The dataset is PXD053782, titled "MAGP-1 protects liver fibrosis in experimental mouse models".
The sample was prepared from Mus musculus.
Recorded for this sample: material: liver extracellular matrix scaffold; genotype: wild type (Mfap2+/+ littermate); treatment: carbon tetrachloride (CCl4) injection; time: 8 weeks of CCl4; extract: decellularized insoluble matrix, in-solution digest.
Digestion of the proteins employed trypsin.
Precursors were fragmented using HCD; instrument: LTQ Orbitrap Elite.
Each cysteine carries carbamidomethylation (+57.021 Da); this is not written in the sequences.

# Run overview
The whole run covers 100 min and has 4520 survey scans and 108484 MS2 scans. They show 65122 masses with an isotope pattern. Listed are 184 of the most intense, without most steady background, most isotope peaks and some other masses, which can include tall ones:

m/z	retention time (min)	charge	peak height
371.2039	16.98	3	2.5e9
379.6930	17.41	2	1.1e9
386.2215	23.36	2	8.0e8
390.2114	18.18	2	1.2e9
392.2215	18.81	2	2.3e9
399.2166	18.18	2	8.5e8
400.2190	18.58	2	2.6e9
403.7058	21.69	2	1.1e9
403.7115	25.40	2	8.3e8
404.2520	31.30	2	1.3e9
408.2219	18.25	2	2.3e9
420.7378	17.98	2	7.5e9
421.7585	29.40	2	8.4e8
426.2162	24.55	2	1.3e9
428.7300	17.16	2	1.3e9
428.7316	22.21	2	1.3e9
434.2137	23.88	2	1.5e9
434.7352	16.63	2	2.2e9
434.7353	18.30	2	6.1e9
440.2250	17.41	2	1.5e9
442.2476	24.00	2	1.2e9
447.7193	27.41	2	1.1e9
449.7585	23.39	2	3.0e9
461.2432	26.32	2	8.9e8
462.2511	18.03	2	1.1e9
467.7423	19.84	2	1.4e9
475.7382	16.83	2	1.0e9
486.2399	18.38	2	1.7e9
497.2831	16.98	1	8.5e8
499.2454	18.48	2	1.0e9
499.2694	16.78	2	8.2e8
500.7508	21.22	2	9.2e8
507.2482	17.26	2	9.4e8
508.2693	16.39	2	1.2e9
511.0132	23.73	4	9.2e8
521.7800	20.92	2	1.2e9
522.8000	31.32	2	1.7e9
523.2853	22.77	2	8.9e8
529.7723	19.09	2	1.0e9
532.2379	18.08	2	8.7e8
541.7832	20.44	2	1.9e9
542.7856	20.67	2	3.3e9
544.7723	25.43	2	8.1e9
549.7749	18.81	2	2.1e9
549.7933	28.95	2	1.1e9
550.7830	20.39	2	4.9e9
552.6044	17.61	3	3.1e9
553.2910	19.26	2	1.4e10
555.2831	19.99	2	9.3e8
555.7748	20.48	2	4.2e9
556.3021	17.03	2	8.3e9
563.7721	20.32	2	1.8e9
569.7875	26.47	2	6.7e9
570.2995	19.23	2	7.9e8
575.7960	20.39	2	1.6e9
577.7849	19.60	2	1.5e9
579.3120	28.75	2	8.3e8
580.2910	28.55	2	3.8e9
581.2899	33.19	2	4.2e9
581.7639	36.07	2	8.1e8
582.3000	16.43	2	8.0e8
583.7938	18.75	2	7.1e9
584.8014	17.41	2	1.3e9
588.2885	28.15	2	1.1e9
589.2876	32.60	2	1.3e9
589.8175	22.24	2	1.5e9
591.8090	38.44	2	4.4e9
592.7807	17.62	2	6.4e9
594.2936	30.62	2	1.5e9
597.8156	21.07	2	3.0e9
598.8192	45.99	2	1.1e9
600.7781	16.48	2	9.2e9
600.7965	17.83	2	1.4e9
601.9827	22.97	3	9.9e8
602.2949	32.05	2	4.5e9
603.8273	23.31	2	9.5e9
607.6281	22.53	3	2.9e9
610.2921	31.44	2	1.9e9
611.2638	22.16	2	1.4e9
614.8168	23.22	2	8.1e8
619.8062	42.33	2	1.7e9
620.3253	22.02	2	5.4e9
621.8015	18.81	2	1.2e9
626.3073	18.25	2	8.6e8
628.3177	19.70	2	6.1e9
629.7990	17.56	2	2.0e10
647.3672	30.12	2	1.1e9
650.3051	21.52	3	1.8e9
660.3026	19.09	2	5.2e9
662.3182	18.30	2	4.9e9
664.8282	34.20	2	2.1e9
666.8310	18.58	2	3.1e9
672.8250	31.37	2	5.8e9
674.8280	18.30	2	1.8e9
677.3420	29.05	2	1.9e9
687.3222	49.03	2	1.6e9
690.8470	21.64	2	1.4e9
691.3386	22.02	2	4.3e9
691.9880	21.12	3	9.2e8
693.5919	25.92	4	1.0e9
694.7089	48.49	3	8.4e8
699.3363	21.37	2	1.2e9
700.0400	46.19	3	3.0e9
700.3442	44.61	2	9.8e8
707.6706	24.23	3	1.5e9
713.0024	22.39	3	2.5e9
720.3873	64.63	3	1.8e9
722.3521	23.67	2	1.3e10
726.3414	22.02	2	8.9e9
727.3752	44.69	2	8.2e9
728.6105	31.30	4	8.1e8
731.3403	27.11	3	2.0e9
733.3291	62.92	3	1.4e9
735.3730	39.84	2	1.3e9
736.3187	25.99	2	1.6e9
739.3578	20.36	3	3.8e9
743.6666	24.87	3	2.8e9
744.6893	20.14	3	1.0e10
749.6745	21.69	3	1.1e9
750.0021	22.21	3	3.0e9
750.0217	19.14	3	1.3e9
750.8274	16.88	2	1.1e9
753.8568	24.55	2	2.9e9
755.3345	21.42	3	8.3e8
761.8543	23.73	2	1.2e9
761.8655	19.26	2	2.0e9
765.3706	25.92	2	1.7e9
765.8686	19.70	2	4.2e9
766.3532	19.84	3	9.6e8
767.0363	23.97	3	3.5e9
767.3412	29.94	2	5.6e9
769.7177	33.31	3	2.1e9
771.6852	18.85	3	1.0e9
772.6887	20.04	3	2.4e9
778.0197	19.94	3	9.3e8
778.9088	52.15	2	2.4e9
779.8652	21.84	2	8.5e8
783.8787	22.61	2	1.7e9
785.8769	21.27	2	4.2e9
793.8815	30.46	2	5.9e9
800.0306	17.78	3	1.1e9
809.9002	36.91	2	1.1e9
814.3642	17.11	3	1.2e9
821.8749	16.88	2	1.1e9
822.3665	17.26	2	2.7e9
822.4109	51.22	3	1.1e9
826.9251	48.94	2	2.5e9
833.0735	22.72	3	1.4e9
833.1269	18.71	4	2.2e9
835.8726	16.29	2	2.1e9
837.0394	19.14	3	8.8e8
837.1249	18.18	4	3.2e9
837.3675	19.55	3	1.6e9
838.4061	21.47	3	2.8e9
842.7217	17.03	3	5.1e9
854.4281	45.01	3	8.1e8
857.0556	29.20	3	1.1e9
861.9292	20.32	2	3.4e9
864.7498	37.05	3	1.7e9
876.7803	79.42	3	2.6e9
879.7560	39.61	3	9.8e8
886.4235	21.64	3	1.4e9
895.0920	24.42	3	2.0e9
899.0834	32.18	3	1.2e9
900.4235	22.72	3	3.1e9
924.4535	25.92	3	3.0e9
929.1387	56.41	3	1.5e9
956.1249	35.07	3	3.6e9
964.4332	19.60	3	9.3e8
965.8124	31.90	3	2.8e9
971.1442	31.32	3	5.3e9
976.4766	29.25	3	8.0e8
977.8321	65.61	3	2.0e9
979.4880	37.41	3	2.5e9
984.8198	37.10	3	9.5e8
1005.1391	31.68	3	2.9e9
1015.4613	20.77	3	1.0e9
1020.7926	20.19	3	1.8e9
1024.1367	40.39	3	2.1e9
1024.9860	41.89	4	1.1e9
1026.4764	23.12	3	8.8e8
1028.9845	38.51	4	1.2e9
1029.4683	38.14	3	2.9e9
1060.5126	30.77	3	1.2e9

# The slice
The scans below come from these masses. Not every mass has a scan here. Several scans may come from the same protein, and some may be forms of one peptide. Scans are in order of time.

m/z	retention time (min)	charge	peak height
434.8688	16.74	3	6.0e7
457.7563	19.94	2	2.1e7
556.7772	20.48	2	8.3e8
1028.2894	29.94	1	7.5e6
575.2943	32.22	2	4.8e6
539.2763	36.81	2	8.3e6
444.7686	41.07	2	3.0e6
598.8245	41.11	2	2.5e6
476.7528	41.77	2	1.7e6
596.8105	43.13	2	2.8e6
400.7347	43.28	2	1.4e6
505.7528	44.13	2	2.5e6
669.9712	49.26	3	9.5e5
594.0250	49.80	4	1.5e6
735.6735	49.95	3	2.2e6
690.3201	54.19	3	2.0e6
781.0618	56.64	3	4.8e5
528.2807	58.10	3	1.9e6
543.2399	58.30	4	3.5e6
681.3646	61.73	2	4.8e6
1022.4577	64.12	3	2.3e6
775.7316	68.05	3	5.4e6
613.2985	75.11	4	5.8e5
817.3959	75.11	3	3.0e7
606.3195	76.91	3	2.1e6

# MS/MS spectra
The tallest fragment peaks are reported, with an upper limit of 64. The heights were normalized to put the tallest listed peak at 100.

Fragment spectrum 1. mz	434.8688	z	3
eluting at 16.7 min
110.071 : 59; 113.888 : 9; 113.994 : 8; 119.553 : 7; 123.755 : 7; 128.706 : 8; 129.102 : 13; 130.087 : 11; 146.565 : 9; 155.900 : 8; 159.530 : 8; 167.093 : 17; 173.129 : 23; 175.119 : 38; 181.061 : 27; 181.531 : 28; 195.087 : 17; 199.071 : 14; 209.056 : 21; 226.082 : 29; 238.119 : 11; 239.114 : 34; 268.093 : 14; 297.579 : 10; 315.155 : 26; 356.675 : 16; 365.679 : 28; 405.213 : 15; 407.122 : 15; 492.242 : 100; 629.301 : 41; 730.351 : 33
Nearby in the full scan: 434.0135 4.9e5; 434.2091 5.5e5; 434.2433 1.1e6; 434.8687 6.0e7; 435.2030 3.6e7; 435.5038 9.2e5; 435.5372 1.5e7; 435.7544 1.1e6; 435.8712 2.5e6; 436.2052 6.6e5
Labelled peaks: 492.242 (y4), 110.071 (immonium H), 629.301 (y5), 175.119 (y1), 239.114 (internal TH), 730.351 (y6), 226.082 (b2-H2O), 365.679 (y6++), 315.155 (y5++), 356.675 (y6-H2O++), 405.213 (y3)
Best hit: ENESLTHSTER
Confidence: confident
Alternatives: none
Source protein: Palladin (Palld, Q9ET54)

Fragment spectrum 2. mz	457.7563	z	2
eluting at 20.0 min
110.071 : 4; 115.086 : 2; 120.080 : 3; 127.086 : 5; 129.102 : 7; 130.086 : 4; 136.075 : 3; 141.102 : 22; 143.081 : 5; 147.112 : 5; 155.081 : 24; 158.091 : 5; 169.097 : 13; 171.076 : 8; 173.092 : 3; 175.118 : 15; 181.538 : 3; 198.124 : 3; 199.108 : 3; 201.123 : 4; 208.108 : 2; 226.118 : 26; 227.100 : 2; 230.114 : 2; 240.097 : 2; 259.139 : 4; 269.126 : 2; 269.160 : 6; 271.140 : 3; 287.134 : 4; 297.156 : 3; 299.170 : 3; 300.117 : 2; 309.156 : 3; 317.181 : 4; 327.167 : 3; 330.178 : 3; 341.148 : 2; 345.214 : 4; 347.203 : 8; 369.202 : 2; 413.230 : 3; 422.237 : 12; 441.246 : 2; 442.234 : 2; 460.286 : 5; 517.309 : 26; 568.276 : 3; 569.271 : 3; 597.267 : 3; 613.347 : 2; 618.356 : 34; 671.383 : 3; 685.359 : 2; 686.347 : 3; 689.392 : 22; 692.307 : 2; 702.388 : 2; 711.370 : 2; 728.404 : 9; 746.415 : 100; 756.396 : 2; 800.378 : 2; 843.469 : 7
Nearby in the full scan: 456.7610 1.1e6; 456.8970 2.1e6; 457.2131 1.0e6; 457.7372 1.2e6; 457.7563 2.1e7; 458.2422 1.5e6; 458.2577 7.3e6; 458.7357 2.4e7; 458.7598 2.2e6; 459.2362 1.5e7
Labelled peaks: 746.415 (y8), 618.356 (y6), 517.309 (y5), 226.118 (b3), 155.081 (internal PG), 689.392 (y7), 141.102 (a2), 175.118 (y1), 169.097 (b2), 422.237 (y9++), 728.404 (y8-H2O), 347.203 (y3), 843.469 (y9), 269.160 (a4), 158.091 (y1-NH3), 127.086 (internal PG-CO), 460.286 (y4), 259.139 (y2-NH3), 287.134 (internal GATG), 297.156 (b4), 413.230 (y9-H2O++), 198.124 (a3), 330.178 (y3-NH3), 327.167 (internal PGAT), 671.383 (y7-H2O), 173.092 (internal AT), 208.108 (b3-H2O), 230.114 (internal GAT)
Best hit: APGATGLATR
Confidence: confident
Alternatives: none
Source protein: HCLS1-binding protein 3 (Hs1bp3, Q3TC93)

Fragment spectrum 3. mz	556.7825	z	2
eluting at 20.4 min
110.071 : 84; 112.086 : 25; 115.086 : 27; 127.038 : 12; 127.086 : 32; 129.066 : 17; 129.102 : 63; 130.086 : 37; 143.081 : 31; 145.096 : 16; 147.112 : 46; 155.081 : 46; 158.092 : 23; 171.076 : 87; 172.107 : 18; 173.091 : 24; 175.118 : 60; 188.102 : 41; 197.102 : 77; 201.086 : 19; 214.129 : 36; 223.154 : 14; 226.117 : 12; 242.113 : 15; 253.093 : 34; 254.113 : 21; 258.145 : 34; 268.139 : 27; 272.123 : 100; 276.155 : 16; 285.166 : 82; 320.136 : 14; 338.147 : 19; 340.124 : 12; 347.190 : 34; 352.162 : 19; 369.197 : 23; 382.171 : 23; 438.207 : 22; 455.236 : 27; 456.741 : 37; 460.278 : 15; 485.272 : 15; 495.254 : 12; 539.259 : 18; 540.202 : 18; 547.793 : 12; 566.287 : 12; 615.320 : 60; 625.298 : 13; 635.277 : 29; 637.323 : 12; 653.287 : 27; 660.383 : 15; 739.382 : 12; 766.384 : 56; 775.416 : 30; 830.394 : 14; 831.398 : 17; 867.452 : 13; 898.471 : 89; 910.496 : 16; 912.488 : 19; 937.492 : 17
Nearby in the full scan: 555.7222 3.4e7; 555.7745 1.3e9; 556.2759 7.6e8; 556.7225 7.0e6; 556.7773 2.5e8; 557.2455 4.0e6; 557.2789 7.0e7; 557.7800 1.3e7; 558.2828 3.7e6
Labelled peaks: 110.071 (immonium H), 129.102 (y1-H2O), 766.384 (b7), 147.112 (y1), 456.741 (y8++), 130.086 (y1-NH3), 347.190 (y3), 258.145 (y2-H2O), 775.416 (y7), 635.277 (b6-H2O), 653.287 (b6), 173.091 (a2), 338.147 (b3), 201.086 (b2), 912.488 (y8), 540.202 (b5), 276.155 (y2), 460.278 (y4), 660.383 (y6), 320.136 (b3-H2O), 340.124 (internal HDS)
Best hit: AEHDSILAEK
Confidence: confident
Alternatives: none
Source protein: Threonine--tRNA ligase 1, cytoplasmic (Tars1, Q9D0R2)

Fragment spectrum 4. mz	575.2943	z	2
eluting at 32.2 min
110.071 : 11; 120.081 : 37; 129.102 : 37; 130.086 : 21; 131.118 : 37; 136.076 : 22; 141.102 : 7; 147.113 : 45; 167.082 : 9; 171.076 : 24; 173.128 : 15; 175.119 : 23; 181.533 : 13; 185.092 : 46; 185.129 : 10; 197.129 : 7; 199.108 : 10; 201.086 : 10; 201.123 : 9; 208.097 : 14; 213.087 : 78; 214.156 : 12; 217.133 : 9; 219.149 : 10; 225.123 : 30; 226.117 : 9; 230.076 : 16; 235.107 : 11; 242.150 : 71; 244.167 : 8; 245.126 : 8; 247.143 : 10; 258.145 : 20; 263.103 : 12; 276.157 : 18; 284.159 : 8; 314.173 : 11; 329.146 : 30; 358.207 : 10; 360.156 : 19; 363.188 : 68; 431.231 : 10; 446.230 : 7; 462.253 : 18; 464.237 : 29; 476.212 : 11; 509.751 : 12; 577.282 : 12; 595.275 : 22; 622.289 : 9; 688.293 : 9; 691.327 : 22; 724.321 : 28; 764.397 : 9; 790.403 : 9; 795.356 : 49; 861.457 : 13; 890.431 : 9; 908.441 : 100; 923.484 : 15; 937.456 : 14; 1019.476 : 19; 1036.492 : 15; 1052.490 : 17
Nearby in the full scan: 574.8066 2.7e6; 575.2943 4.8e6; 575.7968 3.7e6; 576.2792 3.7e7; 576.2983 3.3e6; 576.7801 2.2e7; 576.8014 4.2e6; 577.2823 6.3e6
Labelled peaks: 908.441 (y8), 242.150 (b2), 363.188 (y3), 795.356 (y7), 147.113 (y1), 129.102 (y1-H2O), 225.123 (b2-NH3), 464.237 (y4), 724.321 (y6), 595.275 (y5), 130.086 (y1-NH3), 258.145 (y2-H2O), 1019.476 (y9-NH3), 276.157 (y2), 1036.492 (y9), 509.751 (y9-H2O++), 214.156 (a2), 314.173 (internal LAE), 185.129 (internal LA), 201.086 (internal AE), 890.431 (y8-H2O)
Best hit: IQLAEMTSEK
Confidence: confident
Alternatives: none
Source protein: GRIP and coiled-coil domain-containing protein 2 (Gcc2, Q8CHG3)

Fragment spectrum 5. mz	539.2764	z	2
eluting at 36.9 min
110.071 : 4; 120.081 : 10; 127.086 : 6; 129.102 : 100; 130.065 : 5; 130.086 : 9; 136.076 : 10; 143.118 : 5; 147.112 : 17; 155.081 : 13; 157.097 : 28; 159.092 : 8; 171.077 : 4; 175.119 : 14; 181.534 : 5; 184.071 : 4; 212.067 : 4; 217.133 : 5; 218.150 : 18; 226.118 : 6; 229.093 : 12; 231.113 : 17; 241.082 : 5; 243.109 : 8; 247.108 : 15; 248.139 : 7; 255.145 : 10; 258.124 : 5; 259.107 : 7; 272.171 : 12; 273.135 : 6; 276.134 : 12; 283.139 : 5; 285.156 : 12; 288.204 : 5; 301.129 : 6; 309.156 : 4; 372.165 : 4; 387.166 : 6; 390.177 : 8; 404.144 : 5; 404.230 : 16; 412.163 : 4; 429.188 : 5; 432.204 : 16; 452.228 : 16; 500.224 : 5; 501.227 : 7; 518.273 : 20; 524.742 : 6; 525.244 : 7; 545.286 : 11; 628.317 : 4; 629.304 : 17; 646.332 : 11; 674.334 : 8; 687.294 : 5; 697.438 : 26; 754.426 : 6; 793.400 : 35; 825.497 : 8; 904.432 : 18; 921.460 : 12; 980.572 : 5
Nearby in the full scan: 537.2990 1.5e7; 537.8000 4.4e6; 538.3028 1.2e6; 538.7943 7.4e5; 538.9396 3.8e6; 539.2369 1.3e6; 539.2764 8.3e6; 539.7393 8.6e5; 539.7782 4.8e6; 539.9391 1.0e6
Labelled peaks: 129.102 (a2), 793.400 (y6), 157.097 (b2), 518.273 (y4), 218.150 (y2), 904.432 (y7-NH3), 629.304 (y5-NH3), 147.112 (y1), 404.230 (y3), 921.460 (y7), 285.156 (b3), 276.134 (internal QF), 646.332 (y5), 120.081 (immonium F), 130.086 (y1-NH3), 159.092 (immonium W), 243.109 (internal QN), 390.177 (internal FQN), 248.139 (internal QF-CO), 301.129 (internal NW), 273.135 (internal NW-CO), 258.124 (internal WA), 429.188 (internal QNW), 500.224 (internal QNWA), 372.165 (internal NWA)
Best hit: GVQFQNWAK
Confidence: confident
Alternatives: none
Source protein: L-gulonolactone oxidase (Gulo, P58710)

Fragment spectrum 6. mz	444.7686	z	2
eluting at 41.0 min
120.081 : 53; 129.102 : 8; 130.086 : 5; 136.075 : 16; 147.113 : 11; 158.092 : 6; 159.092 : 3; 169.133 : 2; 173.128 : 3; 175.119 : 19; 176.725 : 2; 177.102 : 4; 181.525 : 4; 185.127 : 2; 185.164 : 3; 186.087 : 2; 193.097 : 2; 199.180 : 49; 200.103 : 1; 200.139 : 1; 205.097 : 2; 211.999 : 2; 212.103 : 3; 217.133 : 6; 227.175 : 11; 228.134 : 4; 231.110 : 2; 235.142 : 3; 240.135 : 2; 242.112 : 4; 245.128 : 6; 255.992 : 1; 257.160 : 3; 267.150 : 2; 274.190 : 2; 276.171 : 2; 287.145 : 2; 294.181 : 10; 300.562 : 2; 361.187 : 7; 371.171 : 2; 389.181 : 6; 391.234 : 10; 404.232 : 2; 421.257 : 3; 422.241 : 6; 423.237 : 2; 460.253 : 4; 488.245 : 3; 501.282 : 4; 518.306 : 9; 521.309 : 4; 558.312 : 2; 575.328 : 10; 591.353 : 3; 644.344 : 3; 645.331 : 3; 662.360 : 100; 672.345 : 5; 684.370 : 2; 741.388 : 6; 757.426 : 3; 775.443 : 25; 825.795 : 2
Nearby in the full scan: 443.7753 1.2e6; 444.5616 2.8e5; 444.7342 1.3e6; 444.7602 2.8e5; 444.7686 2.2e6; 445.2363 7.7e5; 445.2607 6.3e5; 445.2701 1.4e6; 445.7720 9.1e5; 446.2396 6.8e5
Labelled peaks: 662.360 (y6), 120.081 (immonium F), 199.180 (a2), 775.443 (y7), 175.119 (y1), 227.175 (b2), 575.328 (y5), 518.306 (y4), 217.133 (internal PF-CO), 158.092 (y1-NH3), 245.128 (internal PF), 389.181 (internal SGPF), 242.112 (internal SGP), 501.282 (y4-NH3), 257.160 (y2-NH3), 644.344 (y6-H2O), 421.257 (y3), 645.331 (y6-NH3), 274.190 (y2), 404.232 (y3-NH3)
Best hit: ILSGPFVR
Confidence: confident
Alternatives: none
Source protein: Trifunctional purine biosynthetic protein adenosine-3 (Gart, Q64737)

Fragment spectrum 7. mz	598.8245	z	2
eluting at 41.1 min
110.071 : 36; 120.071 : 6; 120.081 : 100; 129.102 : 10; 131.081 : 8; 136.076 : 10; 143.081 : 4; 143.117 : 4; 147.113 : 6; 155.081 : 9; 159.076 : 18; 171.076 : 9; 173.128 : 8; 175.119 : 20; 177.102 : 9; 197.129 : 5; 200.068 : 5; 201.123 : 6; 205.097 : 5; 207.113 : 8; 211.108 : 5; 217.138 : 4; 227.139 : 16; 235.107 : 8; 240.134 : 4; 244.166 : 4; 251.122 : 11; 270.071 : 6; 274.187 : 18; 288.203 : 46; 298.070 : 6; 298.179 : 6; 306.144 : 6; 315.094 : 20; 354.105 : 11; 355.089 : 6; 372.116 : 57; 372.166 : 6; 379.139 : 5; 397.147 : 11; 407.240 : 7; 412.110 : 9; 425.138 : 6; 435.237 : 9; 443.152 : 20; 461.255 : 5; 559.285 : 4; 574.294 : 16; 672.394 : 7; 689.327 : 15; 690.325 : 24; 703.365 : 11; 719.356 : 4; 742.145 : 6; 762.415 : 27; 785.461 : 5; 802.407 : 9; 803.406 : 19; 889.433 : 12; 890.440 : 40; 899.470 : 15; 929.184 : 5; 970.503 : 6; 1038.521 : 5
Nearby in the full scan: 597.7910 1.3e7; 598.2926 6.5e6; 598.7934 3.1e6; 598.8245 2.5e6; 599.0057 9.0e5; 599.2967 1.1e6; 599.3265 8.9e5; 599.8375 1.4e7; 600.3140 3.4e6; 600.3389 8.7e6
Labelled peaks: 110.071 (immonium H), 762.415 (y6), 175.119 (y1), 274.187 (y2), 227.139 (b2), 899.470 (y7), 136.076 (immonium Y), 435.237 (b4), 407.240 (a4), 970.503 (y8), 298.179 (b3)
Best hit: (fo)-VVAHYPVEVR
Confidence: probable
Alternatives: none
Source protein: L-gulonolactone oxidase (Gulo, P58710)

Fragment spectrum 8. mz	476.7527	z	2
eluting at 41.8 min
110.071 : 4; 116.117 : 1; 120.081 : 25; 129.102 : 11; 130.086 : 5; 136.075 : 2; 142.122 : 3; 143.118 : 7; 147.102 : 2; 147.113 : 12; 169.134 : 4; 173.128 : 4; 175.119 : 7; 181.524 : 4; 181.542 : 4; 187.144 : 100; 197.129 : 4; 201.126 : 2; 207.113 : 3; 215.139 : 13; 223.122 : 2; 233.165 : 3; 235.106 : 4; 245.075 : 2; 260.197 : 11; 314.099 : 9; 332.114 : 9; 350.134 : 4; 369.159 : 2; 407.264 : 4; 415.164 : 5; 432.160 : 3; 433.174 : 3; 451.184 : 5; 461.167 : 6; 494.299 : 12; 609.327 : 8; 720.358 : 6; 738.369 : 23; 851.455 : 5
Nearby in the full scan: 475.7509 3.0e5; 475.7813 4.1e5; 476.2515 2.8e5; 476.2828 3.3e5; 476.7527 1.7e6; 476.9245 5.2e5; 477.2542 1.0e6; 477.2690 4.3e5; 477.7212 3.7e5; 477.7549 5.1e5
Labelled peaks: 187.144 (a2), 120.081 (immonium F), 738.369 (y6), 215.139 (b2), 147.113 (y1), 494.299 (y4), 260.197 (y2), 129.102 (y1-H2O), 609.327 (y5), 720.358 (y6-H2O), 130.086 (y1-NH3), 851.455 (y7), 235.106 (internal SF), 197.129 (b2-H2O), 407.264 (y3), 350.134 (internal DSF), 207.113 (internal SF-CO), 245.075 (internal ED)
Best hit: TLEDSFLK
Confidence: confident
Alternatives: none
Source protein: Zinc fingers and homeoboxes protein 2 (Zhx2, Q8C0C0)

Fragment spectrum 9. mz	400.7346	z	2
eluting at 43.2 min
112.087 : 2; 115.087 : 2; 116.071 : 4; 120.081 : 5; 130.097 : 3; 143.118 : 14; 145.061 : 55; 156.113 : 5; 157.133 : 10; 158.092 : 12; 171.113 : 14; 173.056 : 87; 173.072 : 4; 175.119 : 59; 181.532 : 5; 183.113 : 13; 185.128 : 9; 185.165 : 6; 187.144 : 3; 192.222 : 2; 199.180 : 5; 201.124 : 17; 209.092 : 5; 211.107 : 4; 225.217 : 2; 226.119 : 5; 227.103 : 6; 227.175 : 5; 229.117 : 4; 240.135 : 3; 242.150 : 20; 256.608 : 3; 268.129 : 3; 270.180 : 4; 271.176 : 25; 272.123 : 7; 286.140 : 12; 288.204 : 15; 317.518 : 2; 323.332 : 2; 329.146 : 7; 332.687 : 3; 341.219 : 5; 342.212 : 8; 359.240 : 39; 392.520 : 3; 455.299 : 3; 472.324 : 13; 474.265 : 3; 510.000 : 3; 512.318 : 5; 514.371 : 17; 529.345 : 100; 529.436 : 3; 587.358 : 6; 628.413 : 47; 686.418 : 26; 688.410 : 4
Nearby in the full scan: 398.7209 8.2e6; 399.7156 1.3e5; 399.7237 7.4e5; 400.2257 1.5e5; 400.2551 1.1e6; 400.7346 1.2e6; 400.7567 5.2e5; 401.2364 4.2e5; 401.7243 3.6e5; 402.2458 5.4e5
Labelled peaks: 529.345 (y5), 173.056 (b2), 175.119 (y1), 145.061 (a2), 628.413 (y6), 359.240 (y3), 171.113 (internal GL), 143.118 (internal GL-CO), 472.324 (y4), 158.092 (y1-NH3), 157.133 (internal LA-CO), 185.128 (internal LA), 342.212 (y3-NH3), 329.146 (b4), 272.123 (b3), 199.180 (internal LL-CO), 512.318 (y5-NH3), 227.175 (internal LL), 270.180 (internal VGL), 455.299 (y4-NH3), 112.087 (immonium R-NH3)
Best hit: GDVGLLAR
Confidence: probable
Alternatives: GDVGLALR, unlikely
These differ by one swap of neighbours.
Source protein: G-protein coupled receptor 39-1b (Gpr39, A6QR71)

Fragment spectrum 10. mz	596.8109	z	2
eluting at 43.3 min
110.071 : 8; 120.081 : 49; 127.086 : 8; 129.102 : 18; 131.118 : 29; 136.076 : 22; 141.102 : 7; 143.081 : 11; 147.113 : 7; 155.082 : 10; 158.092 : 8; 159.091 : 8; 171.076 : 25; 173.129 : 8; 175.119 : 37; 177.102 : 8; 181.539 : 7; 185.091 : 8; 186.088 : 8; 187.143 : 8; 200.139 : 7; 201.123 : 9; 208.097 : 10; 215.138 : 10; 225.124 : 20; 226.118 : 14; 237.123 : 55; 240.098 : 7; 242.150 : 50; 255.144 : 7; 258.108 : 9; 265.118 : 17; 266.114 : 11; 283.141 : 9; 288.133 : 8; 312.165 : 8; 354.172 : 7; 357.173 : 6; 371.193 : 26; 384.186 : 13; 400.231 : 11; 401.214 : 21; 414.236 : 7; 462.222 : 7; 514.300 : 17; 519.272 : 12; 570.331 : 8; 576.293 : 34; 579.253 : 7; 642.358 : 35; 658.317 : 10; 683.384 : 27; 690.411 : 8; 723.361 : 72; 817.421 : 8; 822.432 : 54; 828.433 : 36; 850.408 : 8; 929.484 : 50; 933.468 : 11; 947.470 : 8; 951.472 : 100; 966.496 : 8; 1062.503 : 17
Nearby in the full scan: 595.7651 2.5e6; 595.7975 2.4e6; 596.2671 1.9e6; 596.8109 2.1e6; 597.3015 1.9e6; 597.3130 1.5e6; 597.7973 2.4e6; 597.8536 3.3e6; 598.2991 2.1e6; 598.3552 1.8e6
Labelled peaks: 951.472 (y8), 723.361 (y6), 822.432 (y7), 242.150 (b2), 120.081 (immonium F), 175.119 (y1), 576.293 (y5), 371.193 (b3), 225.124 (b2-NH3), 1062.503 (y9-NH3), 519.272 (y4), 933.468 (y8-H2O), 258.108 (internal QE), 158.092 (y1-NH3), 240.098 (internal QE-H2O)
Best hit: LQEVFGCAIR
Confidence: confident
Alternatives: none
Source protein: Arginine--tRNA ligase, cytoplasmic (Rars1, Q9D0I9)
Likely co-fragmented peptide: TYTWQIPER, charge 2, m/z 597.30; its peaks: 265.118 (b2), 401.214 (y3), 514.300 (y4), 642.358 (y5), 828.433 (y6), 929.484 (y7)

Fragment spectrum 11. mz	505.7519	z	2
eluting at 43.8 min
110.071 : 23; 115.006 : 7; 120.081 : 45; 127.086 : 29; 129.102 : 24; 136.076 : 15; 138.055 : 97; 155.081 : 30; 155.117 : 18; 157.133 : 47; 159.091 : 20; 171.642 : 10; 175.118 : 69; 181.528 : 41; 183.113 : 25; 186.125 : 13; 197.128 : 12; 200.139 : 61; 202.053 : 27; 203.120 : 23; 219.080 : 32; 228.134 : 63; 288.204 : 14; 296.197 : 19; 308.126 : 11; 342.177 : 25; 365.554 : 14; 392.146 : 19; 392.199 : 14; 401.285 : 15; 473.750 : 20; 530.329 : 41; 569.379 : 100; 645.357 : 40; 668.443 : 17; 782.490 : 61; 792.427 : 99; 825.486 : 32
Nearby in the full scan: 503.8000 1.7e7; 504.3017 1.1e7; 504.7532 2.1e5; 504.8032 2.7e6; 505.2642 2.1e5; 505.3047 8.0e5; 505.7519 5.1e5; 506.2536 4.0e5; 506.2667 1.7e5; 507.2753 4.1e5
Labelled peaks: 792.427 (y6), 175.118 (y1), 120.081 (immonium F), 530.329 (y4), 645.357 (y5), 219.080 (b2), 155.081 (b2-CH4SO), 473.750 (precursor-CH4SO++), 392.146 (internal FDE), 401.285 (y3), 288.204 (y2)
Best hit: AM(ox)FDEILR
Confidence: confident
Alternatives: none
Source protein: HCLS1-binding protein 3 (Hs1bp3, Q3TC93)
Likely co-fragmented peptide: NLNVPVVVR, charge 2, m/z 505.31; its peaks: 228.134 (b2), 342.177 (b3), 569.379 (y5), 668.443 (y6), 782.490 (y7)

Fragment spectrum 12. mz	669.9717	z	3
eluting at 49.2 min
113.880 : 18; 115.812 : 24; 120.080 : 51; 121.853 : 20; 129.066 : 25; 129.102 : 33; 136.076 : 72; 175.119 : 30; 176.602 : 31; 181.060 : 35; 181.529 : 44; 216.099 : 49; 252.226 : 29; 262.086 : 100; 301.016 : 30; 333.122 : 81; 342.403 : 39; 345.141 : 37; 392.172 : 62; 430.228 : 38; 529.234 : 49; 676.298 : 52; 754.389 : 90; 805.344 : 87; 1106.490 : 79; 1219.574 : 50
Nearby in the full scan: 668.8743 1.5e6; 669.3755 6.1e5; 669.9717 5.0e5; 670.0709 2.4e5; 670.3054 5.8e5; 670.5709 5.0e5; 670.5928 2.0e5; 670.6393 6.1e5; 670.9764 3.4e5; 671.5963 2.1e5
Labelled peaks: 262.086 (b2), 805.344 (y6), 333.122 (b3), 392.172 (y3), 676.298 (y5), 120.080 (immonium F), 216.099 (internal TN), 529.234 (y4), 345.141 (internal TNE), 175.119 (y1)
Best hit: M(ox)NALTNELSNVEFHCGR
Confidence: probable
Alternatives: none
Source protein: tRNA (uracil-5-)-methyltransferase homolog A (Trmt2a, Q8BNV1)

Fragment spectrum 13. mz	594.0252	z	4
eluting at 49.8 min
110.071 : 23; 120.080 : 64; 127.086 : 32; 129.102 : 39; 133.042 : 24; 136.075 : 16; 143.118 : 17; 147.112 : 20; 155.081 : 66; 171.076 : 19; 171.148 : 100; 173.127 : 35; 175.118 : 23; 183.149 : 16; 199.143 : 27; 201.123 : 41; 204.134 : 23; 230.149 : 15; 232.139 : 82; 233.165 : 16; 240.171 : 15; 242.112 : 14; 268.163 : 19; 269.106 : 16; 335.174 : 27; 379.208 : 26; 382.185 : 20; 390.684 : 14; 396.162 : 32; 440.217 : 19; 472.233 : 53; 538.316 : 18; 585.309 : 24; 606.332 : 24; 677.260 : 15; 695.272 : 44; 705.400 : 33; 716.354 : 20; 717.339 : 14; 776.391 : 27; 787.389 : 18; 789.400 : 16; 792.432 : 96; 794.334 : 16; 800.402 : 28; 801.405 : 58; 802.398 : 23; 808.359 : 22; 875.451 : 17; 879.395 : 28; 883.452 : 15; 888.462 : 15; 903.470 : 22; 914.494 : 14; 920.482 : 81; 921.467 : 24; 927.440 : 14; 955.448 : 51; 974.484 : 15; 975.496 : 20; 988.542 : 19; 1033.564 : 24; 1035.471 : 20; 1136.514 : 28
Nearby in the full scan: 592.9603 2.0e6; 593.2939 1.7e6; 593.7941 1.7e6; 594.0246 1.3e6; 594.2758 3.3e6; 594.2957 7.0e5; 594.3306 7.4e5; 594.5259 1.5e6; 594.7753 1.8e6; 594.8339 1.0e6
Labelled peaks: 171.148 (a2), 120.080 (immonium F), 472.233 (y4), 129.102 (y1-H2O), 1136.514 (y10), 199.143 (b2), 335.174 (y3), 133.042 (immonium C(cam)), 585.309 (y5), 110.071 (immonium H), 204.134 (y2), 1035.471 (y9), 716.354 (y6), 147.112 (y1)
Best hit: VVGGGHSPSDIACTDGFMIHMGK
Confidence: probable
Alternatives: none
Source protein: L-gulonolactone oxidase (Gulo, P58710)
Likely co-fragmented peptide: GPLQSVQVFGR, charge 2, m/z 594.33; its peaks: 155.081 (b2), 175.118 (y1), 232.139 (y2), 268.163 (b3), 379.208 (y3), 606.332 (y5), 705.400 (y6), 792.432 (y7)

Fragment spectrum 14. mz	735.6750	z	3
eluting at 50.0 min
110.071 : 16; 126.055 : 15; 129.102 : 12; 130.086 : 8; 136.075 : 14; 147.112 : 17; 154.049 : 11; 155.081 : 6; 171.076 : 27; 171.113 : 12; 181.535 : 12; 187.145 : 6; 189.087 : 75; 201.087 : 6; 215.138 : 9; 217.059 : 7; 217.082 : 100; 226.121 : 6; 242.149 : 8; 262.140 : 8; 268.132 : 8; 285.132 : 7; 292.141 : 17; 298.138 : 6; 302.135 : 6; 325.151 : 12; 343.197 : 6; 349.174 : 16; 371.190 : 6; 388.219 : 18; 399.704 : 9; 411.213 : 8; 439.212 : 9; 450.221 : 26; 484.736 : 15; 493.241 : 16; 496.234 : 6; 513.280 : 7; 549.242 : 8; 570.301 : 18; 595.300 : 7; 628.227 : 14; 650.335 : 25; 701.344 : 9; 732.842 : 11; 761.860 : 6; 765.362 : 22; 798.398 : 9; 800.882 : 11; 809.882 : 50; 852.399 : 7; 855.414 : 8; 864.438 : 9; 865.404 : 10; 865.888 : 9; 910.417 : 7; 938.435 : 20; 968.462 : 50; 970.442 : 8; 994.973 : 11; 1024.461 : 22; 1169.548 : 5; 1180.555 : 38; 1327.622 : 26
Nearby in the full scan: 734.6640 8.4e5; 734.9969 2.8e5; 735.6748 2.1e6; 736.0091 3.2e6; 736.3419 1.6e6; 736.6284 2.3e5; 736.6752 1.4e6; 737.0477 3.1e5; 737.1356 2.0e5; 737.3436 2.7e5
Labelled peaks: 217.082 (b2), 189.087 (a2), 809.882 (y15++), 1180.555 (y11), 450.221 (y4), 1327.622 (y12), 650.335 (y6), 765.362 (y7), 1024.461 (y9), 938.435 (y18++), 147.112 (y1), 292.141 (internal PGH), 349.174 (y3), 110.071 (immonium H), 171.113 (internal LG), 129.102 (y1-H2O), 800.882 (y15-H2O++), 732.842 (y13++), 994.973 (y19++), 865.404 (y16-H2O++), 439.212 (internal PGHF), 864.438 (y8), 865.888 (y16-NH3++), 215.138 (internal LT), 262.140 (y2), 242.149 (internal LGA), 130.086 (y1-NH3), 595.300 (internal PGHFGV), 187.145 (internal LT-CO), 155.081 (internal PG), 201.087 (internal AE), 496.234 (internal PGHFG), 298.138 (internal AEP), 302.135 (internal VDS), 371.190 (internal ELGA)
Best hit: SELGAEPGHFGVCVDSLTSDK
Confidence: confident
Alternatives: none
Source protein: Unconventional myosin-IXb (Myo9b, Q9QY06)

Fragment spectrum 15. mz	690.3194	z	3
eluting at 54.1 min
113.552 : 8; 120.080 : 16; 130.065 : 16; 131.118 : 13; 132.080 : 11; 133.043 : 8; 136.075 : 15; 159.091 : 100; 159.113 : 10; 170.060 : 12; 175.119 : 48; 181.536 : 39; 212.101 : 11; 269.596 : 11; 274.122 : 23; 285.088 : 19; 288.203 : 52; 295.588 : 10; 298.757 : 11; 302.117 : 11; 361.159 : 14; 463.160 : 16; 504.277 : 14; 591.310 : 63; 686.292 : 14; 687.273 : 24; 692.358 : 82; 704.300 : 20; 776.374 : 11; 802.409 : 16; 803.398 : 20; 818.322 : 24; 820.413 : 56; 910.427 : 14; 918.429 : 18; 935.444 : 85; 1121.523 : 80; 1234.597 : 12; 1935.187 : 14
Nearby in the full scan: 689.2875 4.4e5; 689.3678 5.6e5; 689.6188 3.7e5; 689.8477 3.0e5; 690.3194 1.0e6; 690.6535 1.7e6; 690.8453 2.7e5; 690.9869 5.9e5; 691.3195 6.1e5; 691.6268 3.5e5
Labelled peaks: 159.091 (immonium W), 935.444 (y8), 692.358 (y6), 1121.523 (y9), 591.310 (y5), 820.413 (y7), 288.203 (y2), 175.119 (y1), 818.322 (b7-NH3), 687.273 (b6-NH3), 274.122 (b2), 704.300 (b6), 802.409 (y7-H2O), 463.160 (internal CSNT), 504.277 (y4), 686.292 (b6-H2O), 1234.597 (y10), 133.043 (immonium C(cam))
Best hit: LCSNTQMLWDQTSSEIR
Confidence: confident
Alternatives: none
Source protein: Retinol dehydrogenase 16 (Rdh16, O54909)

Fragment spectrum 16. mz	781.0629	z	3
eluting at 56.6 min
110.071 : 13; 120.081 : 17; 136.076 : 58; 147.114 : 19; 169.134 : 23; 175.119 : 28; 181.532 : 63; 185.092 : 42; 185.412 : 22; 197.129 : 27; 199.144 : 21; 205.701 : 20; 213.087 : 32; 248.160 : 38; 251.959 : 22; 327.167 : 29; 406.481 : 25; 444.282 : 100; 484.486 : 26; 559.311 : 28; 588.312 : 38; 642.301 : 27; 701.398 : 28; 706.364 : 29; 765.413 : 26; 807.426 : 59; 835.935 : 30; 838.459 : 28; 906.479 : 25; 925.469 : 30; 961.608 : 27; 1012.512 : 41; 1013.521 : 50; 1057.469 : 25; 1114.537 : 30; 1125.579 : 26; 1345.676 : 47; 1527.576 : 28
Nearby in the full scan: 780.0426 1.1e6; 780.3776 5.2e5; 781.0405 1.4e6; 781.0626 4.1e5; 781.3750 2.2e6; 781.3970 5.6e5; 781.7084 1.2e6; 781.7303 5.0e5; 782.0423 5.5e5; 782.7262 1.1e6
Labelled peaks: 444.282 (y4), 807.426 (y7), 136.076 (immonium Y), 248.160 (y2), 1114.537 (y10), 706.364 (y6), 327.167 (internal PTQ), 559.311 (y5), 199.144 (b2), 147.114 (y1), 120.081 (immonium F)
Best hit: VVLNM(ox)NLTPTQGSYTFDPVTK
Confidence: probable
Alternatives: none
Source protein: AP-3 complex subunit mu-1 (Ap3m1, Q9JKC8)
Likely co-fragmented peptide: DPDQTDGPGLGYLSSHIANVER, charge 3, m/z 781.04; its peaks: 175.119 (y1), 213.087 (b2), 588.312 (y5), 701.398 (y6), 838.459 (y7), 1012.512 (y9)

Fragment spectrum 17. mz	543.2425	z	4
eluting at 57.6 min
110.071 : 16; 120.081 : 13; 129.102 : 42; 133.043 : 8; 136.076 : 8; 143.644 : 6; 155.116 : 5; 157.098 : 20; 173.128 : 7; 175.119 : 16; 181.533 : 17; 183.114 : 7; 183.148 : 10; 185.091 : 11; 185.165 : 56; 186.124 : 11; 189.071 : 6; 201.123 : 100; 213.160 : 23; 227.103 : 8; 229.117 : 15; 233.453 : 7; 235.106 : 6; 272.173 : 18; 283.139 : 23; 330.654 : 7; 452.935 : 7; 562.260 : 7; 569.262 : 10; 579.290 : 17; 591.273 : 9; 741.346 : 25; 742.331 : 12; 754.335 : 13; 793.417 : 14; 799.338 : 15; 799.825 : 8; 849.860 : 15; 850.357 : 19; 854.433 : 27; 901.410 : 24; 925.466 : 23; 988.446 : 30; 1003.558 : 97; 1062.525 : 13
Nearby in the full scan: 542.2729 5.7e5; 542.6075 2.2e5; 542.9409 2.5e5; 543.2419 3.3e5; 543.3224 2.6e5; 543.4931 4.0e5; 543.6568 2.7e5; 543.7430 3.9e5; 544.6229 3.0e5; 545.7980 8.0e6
Labelled peaks: 201.123 (a2), 854.433 (y7), 741.346 (y6), 925.466 (y8), 850.357 (y14++ iso1), 272.173 (y2), 110.071 (immonium H), 175.119 (y1), 849.860 (y14++), 229.117 (b2), 799.338 (y13++), 1062.525 (y9), 569.262 (y4), 133.043 (immonium C(cam))
Best hit: DLSGVTDCMEHALTACHPR
Confidence: confident
Alternatives: none
Source protein: Retinol dehydrogenase 16 (Rdh16, O54909)

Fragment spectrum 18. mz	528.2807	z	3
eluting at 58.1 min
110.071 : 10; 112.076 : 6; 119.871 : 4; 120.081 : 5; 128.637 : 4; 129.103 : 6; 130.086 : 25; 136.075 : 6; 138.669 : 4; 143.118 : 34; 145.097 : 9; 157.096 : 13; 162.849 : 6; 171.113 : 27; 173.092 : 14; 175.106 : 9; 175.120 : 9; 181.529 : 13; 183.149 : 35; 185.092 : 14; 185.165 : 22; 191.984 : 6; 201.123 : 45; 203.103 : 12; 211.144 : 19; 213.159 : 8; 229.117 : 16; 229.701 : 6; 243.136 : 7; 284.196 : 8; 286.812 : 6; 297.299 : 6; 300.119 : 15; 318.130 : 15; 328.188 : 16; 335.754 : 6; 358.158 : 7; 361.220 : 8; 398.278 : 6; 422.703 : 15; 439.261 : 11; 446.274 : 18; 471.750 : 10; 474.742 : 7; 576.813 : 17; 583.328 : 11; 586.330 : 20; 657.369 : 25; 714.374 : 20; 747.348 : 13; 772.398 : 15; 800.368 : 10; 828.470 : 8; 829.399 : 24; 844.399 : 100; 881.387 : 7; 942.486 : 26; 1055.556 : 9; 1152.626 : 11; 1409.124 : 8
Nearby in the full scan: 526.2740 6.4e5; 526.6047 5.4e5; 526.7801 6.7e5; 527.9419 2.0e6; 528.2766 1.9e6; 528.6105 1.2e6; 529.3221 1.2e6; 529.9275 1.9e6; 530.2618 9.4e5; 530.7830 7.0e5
Labelled peaks: 942.486 (y8), 829.399 (y7), 714.374 (y6), 446.274 (y4), 576.813 (y10++), 318.130 (b3), 300.119 (b3-H2O), 185.092 (b2-H2O), 203.103 (b2), 583.328 (y5), 1152.626 (y10), 471.750 (y8++), 110.071 (immonium H), 175.120 (y1), 1055.556 (y9), 175.106 (a2)
Best hit: TTDLPLLDMHTVAR
Confidence: confident
Alternatives: none
Source protein: GRIP and coiled-coil domain-containing protein 2 (Gcc2, Q8CHG3)

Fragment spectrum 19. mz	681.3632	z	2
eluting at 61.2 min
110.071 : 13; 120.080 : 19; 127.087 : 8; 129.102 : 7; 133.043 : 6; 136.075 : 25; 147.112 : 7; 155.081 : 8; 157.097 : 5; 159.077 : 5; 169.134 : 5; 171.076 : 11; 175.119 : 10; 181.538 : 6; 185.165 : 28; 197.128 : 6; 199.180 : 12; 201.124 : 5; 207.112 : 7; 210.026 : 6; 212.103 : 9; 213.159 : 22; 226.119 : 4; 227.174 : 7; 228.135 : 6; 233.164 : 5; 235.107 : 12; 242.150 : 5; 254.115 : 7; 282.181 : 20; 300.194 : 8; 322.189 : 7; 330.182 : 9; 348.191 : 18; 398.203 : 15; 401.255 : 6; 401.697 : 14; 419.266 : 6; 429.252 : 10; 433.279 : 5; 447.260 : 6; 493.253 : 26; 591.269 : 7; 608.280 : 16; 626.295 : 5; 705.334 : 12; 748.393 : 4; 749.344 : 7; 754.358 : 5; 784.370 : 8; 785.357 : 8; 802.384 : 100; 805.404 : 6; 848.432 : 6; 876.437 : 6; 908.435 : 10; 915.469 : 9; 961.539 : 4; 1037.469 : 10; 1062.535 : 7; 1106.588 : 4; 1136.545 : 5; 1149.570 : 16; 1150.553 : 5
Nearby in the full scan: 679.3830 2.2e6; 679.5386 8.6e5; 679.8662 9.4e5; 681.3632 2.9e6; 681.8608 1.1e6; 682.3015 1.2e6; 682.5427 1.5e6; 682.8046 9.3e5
Labelled peaks: 802.384 (y7), 185.165 (a2), 493.253 (y4), 213.159 (b2), 282.181 (b3-H2O), 120.080 (immonium F), 348.191 (internal LSF), 1149.570 (y10), 608.280 (y5), 401.697 (y7++), 235.107 (internal SF), 705.334 (y6), 175.119 (y1), 429.252 (b4-H2O), 330.182 (internal LSF-H2O), 915.469 (y8), 784.370 (y7-H2O), 300.194 (b3), 785.357 (y7-NH3), 1062.535 (y9), 207.112 (internal SF-CO), 322.189 (y2), 447.260 (b4), 419.266 (a4), 201.124 (internal LS)
Best hit: VLSFIPPDGNFR
Confidence: confident
Alternatives: none
Source protein: AP-3 complex subunit mu-1 (Ap3m1, Q9JKC8)

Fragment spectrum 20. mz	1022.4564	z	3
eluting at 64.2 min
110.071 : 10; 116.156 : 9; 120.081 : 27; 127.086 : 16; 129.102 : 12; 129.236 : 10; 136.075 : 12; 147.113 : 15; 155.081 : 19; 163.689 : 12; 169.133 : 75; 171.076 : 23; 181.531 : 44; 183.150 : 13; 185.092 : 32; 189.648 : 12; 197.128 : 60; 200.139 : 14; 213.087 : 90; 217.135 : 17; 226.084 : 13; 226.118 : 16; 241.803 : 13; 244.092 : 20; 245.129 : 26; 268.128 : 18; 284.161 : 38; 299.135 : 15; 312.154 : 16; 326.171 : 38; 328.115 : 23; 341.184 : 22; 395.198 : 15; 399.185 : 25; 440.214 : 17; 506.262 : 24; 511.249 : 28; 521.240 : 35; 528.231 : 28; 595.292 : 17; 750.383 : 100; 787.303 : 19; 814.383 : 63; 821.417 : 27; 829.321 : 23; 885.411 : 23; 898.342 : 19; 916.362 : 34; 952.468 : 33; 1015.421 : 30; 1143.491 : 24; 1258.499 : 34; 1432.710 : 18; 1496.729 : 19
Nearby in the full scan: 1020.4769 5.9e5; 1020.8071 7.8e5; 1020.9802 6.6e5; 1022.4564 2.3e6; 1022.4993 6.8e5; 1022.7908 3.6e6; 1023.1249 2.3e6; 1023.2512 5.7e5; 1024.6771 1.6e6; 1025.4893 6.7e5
Labelled peaks: 750.383 (y6-CH4SO), 814.383 (y6), 326.171 (internal PVE), 284.161 (b3), 521.240 (internal PFFE), 916.362 (b9), 1258.499 (b12), 185.092 (b2), 1015.421 (b10), 528.231 (b5), 511.249 (internal PVENA), 120.081 (immonium F), 821.417 (y7-CH4SO), 399.185 (b4), 506.262 (y4-CH4SO), 1143.491 (b11), 328.115 (internal DPD), 885.411 (y7), 341.184 (internal ATAP), 787.303 (b8), 898.342 (b9-H2O), 1496.729 (y13), 1432.710 (y13-CH4SO), 440.214 (internal VQDP), 312.154 (internal PVD), 147.113 (y1), 129.102 (y1-H2O)
Best hit: SPVDESGDEVQDPDVPVENATAPFFEM(ox)K
Confidence: probable
Alternatives: none
Source protein: Palladin (Palld, Q9ET54)

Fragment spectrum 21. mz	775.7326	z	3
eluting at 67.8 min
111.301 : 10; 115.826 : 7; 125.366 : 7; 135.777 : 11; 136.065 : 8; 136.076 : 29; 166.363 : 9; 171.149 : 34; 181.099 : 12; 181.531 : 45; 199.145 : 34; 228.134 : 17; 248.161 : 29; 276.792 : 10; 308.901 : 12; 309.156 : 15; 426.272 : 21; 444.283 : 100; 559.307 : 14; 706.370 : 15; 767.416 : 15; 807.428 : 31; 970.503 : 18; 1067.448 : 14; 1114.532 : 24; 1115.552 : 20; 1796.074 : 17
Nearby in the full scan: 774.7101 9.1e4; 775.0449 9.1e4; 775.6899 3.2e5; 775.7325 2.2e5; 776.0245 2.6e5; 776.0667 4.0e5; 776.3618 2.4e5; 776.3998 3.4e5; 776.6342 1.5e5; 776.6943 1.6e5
Against scan 16, this peptide measures about 15.99 Da lighter. Shared peaks include that scan's b2, y2, y4, y5, y6, y7 and y10.
Labelled peaks: 444.283 (y4), 171.149 (a2), 199.145 (b2), 807.428 (y7), 136.076 (immonium Y), 248.161 (y2), 1114.532 (y10), 426.272 (b4), 970.503 (y8), 228.134 (internal LN), 767.416 (b7-NH3), 706.370 (y6), 559.307 (y5)
Best hit: VVLNMNLTPTQGSYTFDPVTK
Confidence: probable
Alternatives: none
Source protein: AP-3 complex subunit mu-1 (Ap3m1, Q9JKC8)

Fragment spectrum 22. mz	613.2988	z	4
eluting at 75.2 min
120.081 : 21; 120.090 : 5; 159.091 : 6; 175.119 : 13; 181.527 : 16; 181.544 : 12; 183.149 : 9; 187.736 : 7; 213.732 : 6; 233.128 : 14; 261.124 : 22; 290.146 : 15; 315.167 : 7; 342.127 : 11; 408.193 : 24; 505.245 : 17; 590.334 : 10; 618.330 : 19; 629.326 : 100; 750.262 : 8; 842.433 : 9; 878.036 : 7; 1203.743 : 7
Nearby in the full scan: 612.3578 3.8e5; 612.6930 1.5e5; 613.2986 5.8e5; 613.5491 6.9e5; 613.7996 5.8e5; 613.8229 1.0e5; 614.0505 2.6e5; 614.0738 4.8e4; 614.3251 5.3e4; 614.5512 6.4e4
Labelled peaks: 629.326 (y5), 408.193 (b3), 261.124 (b2), 120.081 (immonium F), 618.330 (b5), 505.245 (b4), 290.146 (y2), 233.128 (a2), 175.119 (y1), 590.334 (a5), 842.433 (y7), 315.167 (y5++)
Best hit: PYFPIPEDCTFIQNVPLEDR
Confidence: probable
Alternatives: none
Source protein: Heterogeneous nuclear ribonucleoprotein U (Hnrnpu, Q8VEK3)

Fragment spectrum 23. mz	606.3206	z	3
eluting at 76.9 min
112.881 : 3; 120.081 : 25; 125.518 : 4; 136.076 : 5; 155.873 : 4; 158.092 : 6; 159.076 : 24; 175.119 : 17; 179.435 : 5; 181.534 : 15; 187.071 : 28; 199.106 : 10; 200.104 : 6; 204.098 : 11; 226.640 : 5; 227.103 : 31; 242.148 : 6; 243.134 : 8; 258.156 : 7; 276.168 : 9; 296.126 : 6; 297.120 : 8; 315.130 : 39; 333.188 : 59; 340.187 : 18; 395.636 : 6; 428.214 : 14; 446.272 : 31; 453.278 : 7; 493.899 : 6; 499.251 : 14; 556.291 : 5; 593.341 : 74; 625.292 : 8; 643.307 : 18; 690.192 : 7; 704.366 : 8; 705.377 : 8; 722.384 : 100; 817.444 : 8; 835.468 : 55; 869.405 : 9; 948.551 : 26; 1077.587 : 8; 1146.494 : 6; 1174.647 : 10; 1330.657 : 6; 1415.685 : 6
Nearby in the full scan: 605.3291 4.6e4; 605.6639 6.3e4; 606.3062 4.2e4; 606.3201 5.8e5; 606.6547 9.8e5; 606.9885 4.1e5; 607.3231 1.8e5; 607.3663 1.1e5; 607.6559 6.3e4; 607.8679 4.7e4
Labelled peaks: 722.384 (y6), 593.341 (y5), 333.188 (y3), 835.468 (y7), 315.130 (b3), 227.103 (internal PE), 446.272 (y4), 187.071 (b2), 948.551 (y8), 120.081 (immonium F), 159.076 (a2), 643.307 (b7), 340.187 (internal PEL), 175.119 (y1), 499.251 (b5), 428.214 (b4), 1174.647 (y10), 199.106 (internal PE-CO), 276.168 (y2), 869.405 (b9), 243.134 (internal EL), 297.120 (b3-H2O), 1077.587 (y9), 625.292 (b7-H2O), 258.156 (y2-H2O), 158.092 (y1-NH3), 200.104 (internal AQ), 242.148 (internal QL)
Best hit: DAQLAGSPELLEFLGTR
Confidence: confident
Alternatives: none
Source protein: HCLS1-binding protein 3 (Hs1bp3, Q3TC93)

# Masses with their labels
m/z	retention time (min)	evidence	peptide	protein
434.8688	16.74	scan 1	ENESLTHSTER	Palld
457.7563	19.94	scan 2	APGATGLATR	Hs1bp3
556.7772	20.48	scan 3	AEHDSILAEK	Tars1
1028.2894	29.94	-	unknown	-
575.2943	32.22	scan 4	IQLAEMTSEK	Gcc2
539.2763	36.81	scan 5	GVQFQNWAK	Gulo
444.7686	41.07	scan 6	ILSGPFVR	Gart
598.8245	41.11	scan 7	(fo)-VVAHYPVEVR	Gulo
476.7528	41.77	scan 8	TLEDSFLK	Zhx2
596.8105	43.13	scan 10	LQEVFGCAIR	Rars1
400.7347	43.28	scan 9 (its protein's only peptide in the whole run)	GDVGLLAR	Gpr39 (rests on one peptide)
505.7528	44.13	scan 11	AM(ox)FDEILR	Hs1bp3
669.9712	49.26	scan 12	M(ox)NALTNELSNVEFHCGR	Trmt2a
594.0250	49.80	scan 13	VVGGGHSPSDIACTDGFMIHMGK	Gulo
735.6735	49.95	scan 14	SELGAEPGHFGVCVDSLTSDK	Myo9b
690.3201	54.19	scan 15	LCSNTQMLWDQTSSEIR	Rdh16
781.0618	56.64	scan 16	VVLNM(ox)NLTPTQGSYTFDPVTK	Ap3m1
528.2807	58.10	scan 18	TTDLPLLDMHTVAR	Gcc2
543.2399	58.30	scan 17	DLSGVTDCMEHALTACHPR	Rdh16
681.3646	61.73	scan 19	VLSFIPPDGNFR	Ap3m1
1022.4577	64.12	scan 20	SPVDESGDEVQDPDVPVENATAPFFEM(ox)K	Palld
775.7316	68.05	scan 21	VVLNMNLTPTQGSYTFDPVTK	Ap3m1
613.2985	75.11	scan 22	PYFPIPEDCTFIQNVPLEDR	Hnrnpu
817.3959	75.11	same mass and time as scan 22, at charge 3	PYFPIPEDCTFIQNVPLEDR	Hnrnpu
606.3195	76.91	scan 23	DAQLAGSPELLEFLGTR	Hs1bp3

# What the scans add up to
- Scans 1 and 20: 2 peptides of Palladin (Palld, Q9ET54). These scans cover residues 1004-1031 and 1295-1305 of its 1408 residues.
- Scans 2, 11 and 23: 3 peptides of HCLS1-binding protein 3 (Hs1bp3, Q3TC93). These scans cover residues 110-117 and 122-148 of its 395 residues.
- Scans 4 and 18: 2 peptides of GRIP and coiled-coil domain-containing protein 2 (Gcc2, Q8CHG3). These scans cover residues 1257-1266 and 1491-1504 of its 1680 residues.
- Scans 5, 7 and 13: 3 peptides of L-gulonolactone oxidase (Gulo, P58710). These scans cover residues 7-15, 49-71 and 333-342 of its 440 residues.
- Scans 15 and 17: 2 peptides of Retinol dehydrogenase 16 (Rdh16, O54909). These scans cover residues 219-235 and 260-278 of its 317 residues.
- Scans 16, 19 and 21: 2 peptides of AP-3 complex subunit mu-1 (Ap3m1, Q9JKC8). These scans cover residues 247-258 and 317-337 of its 418 residues.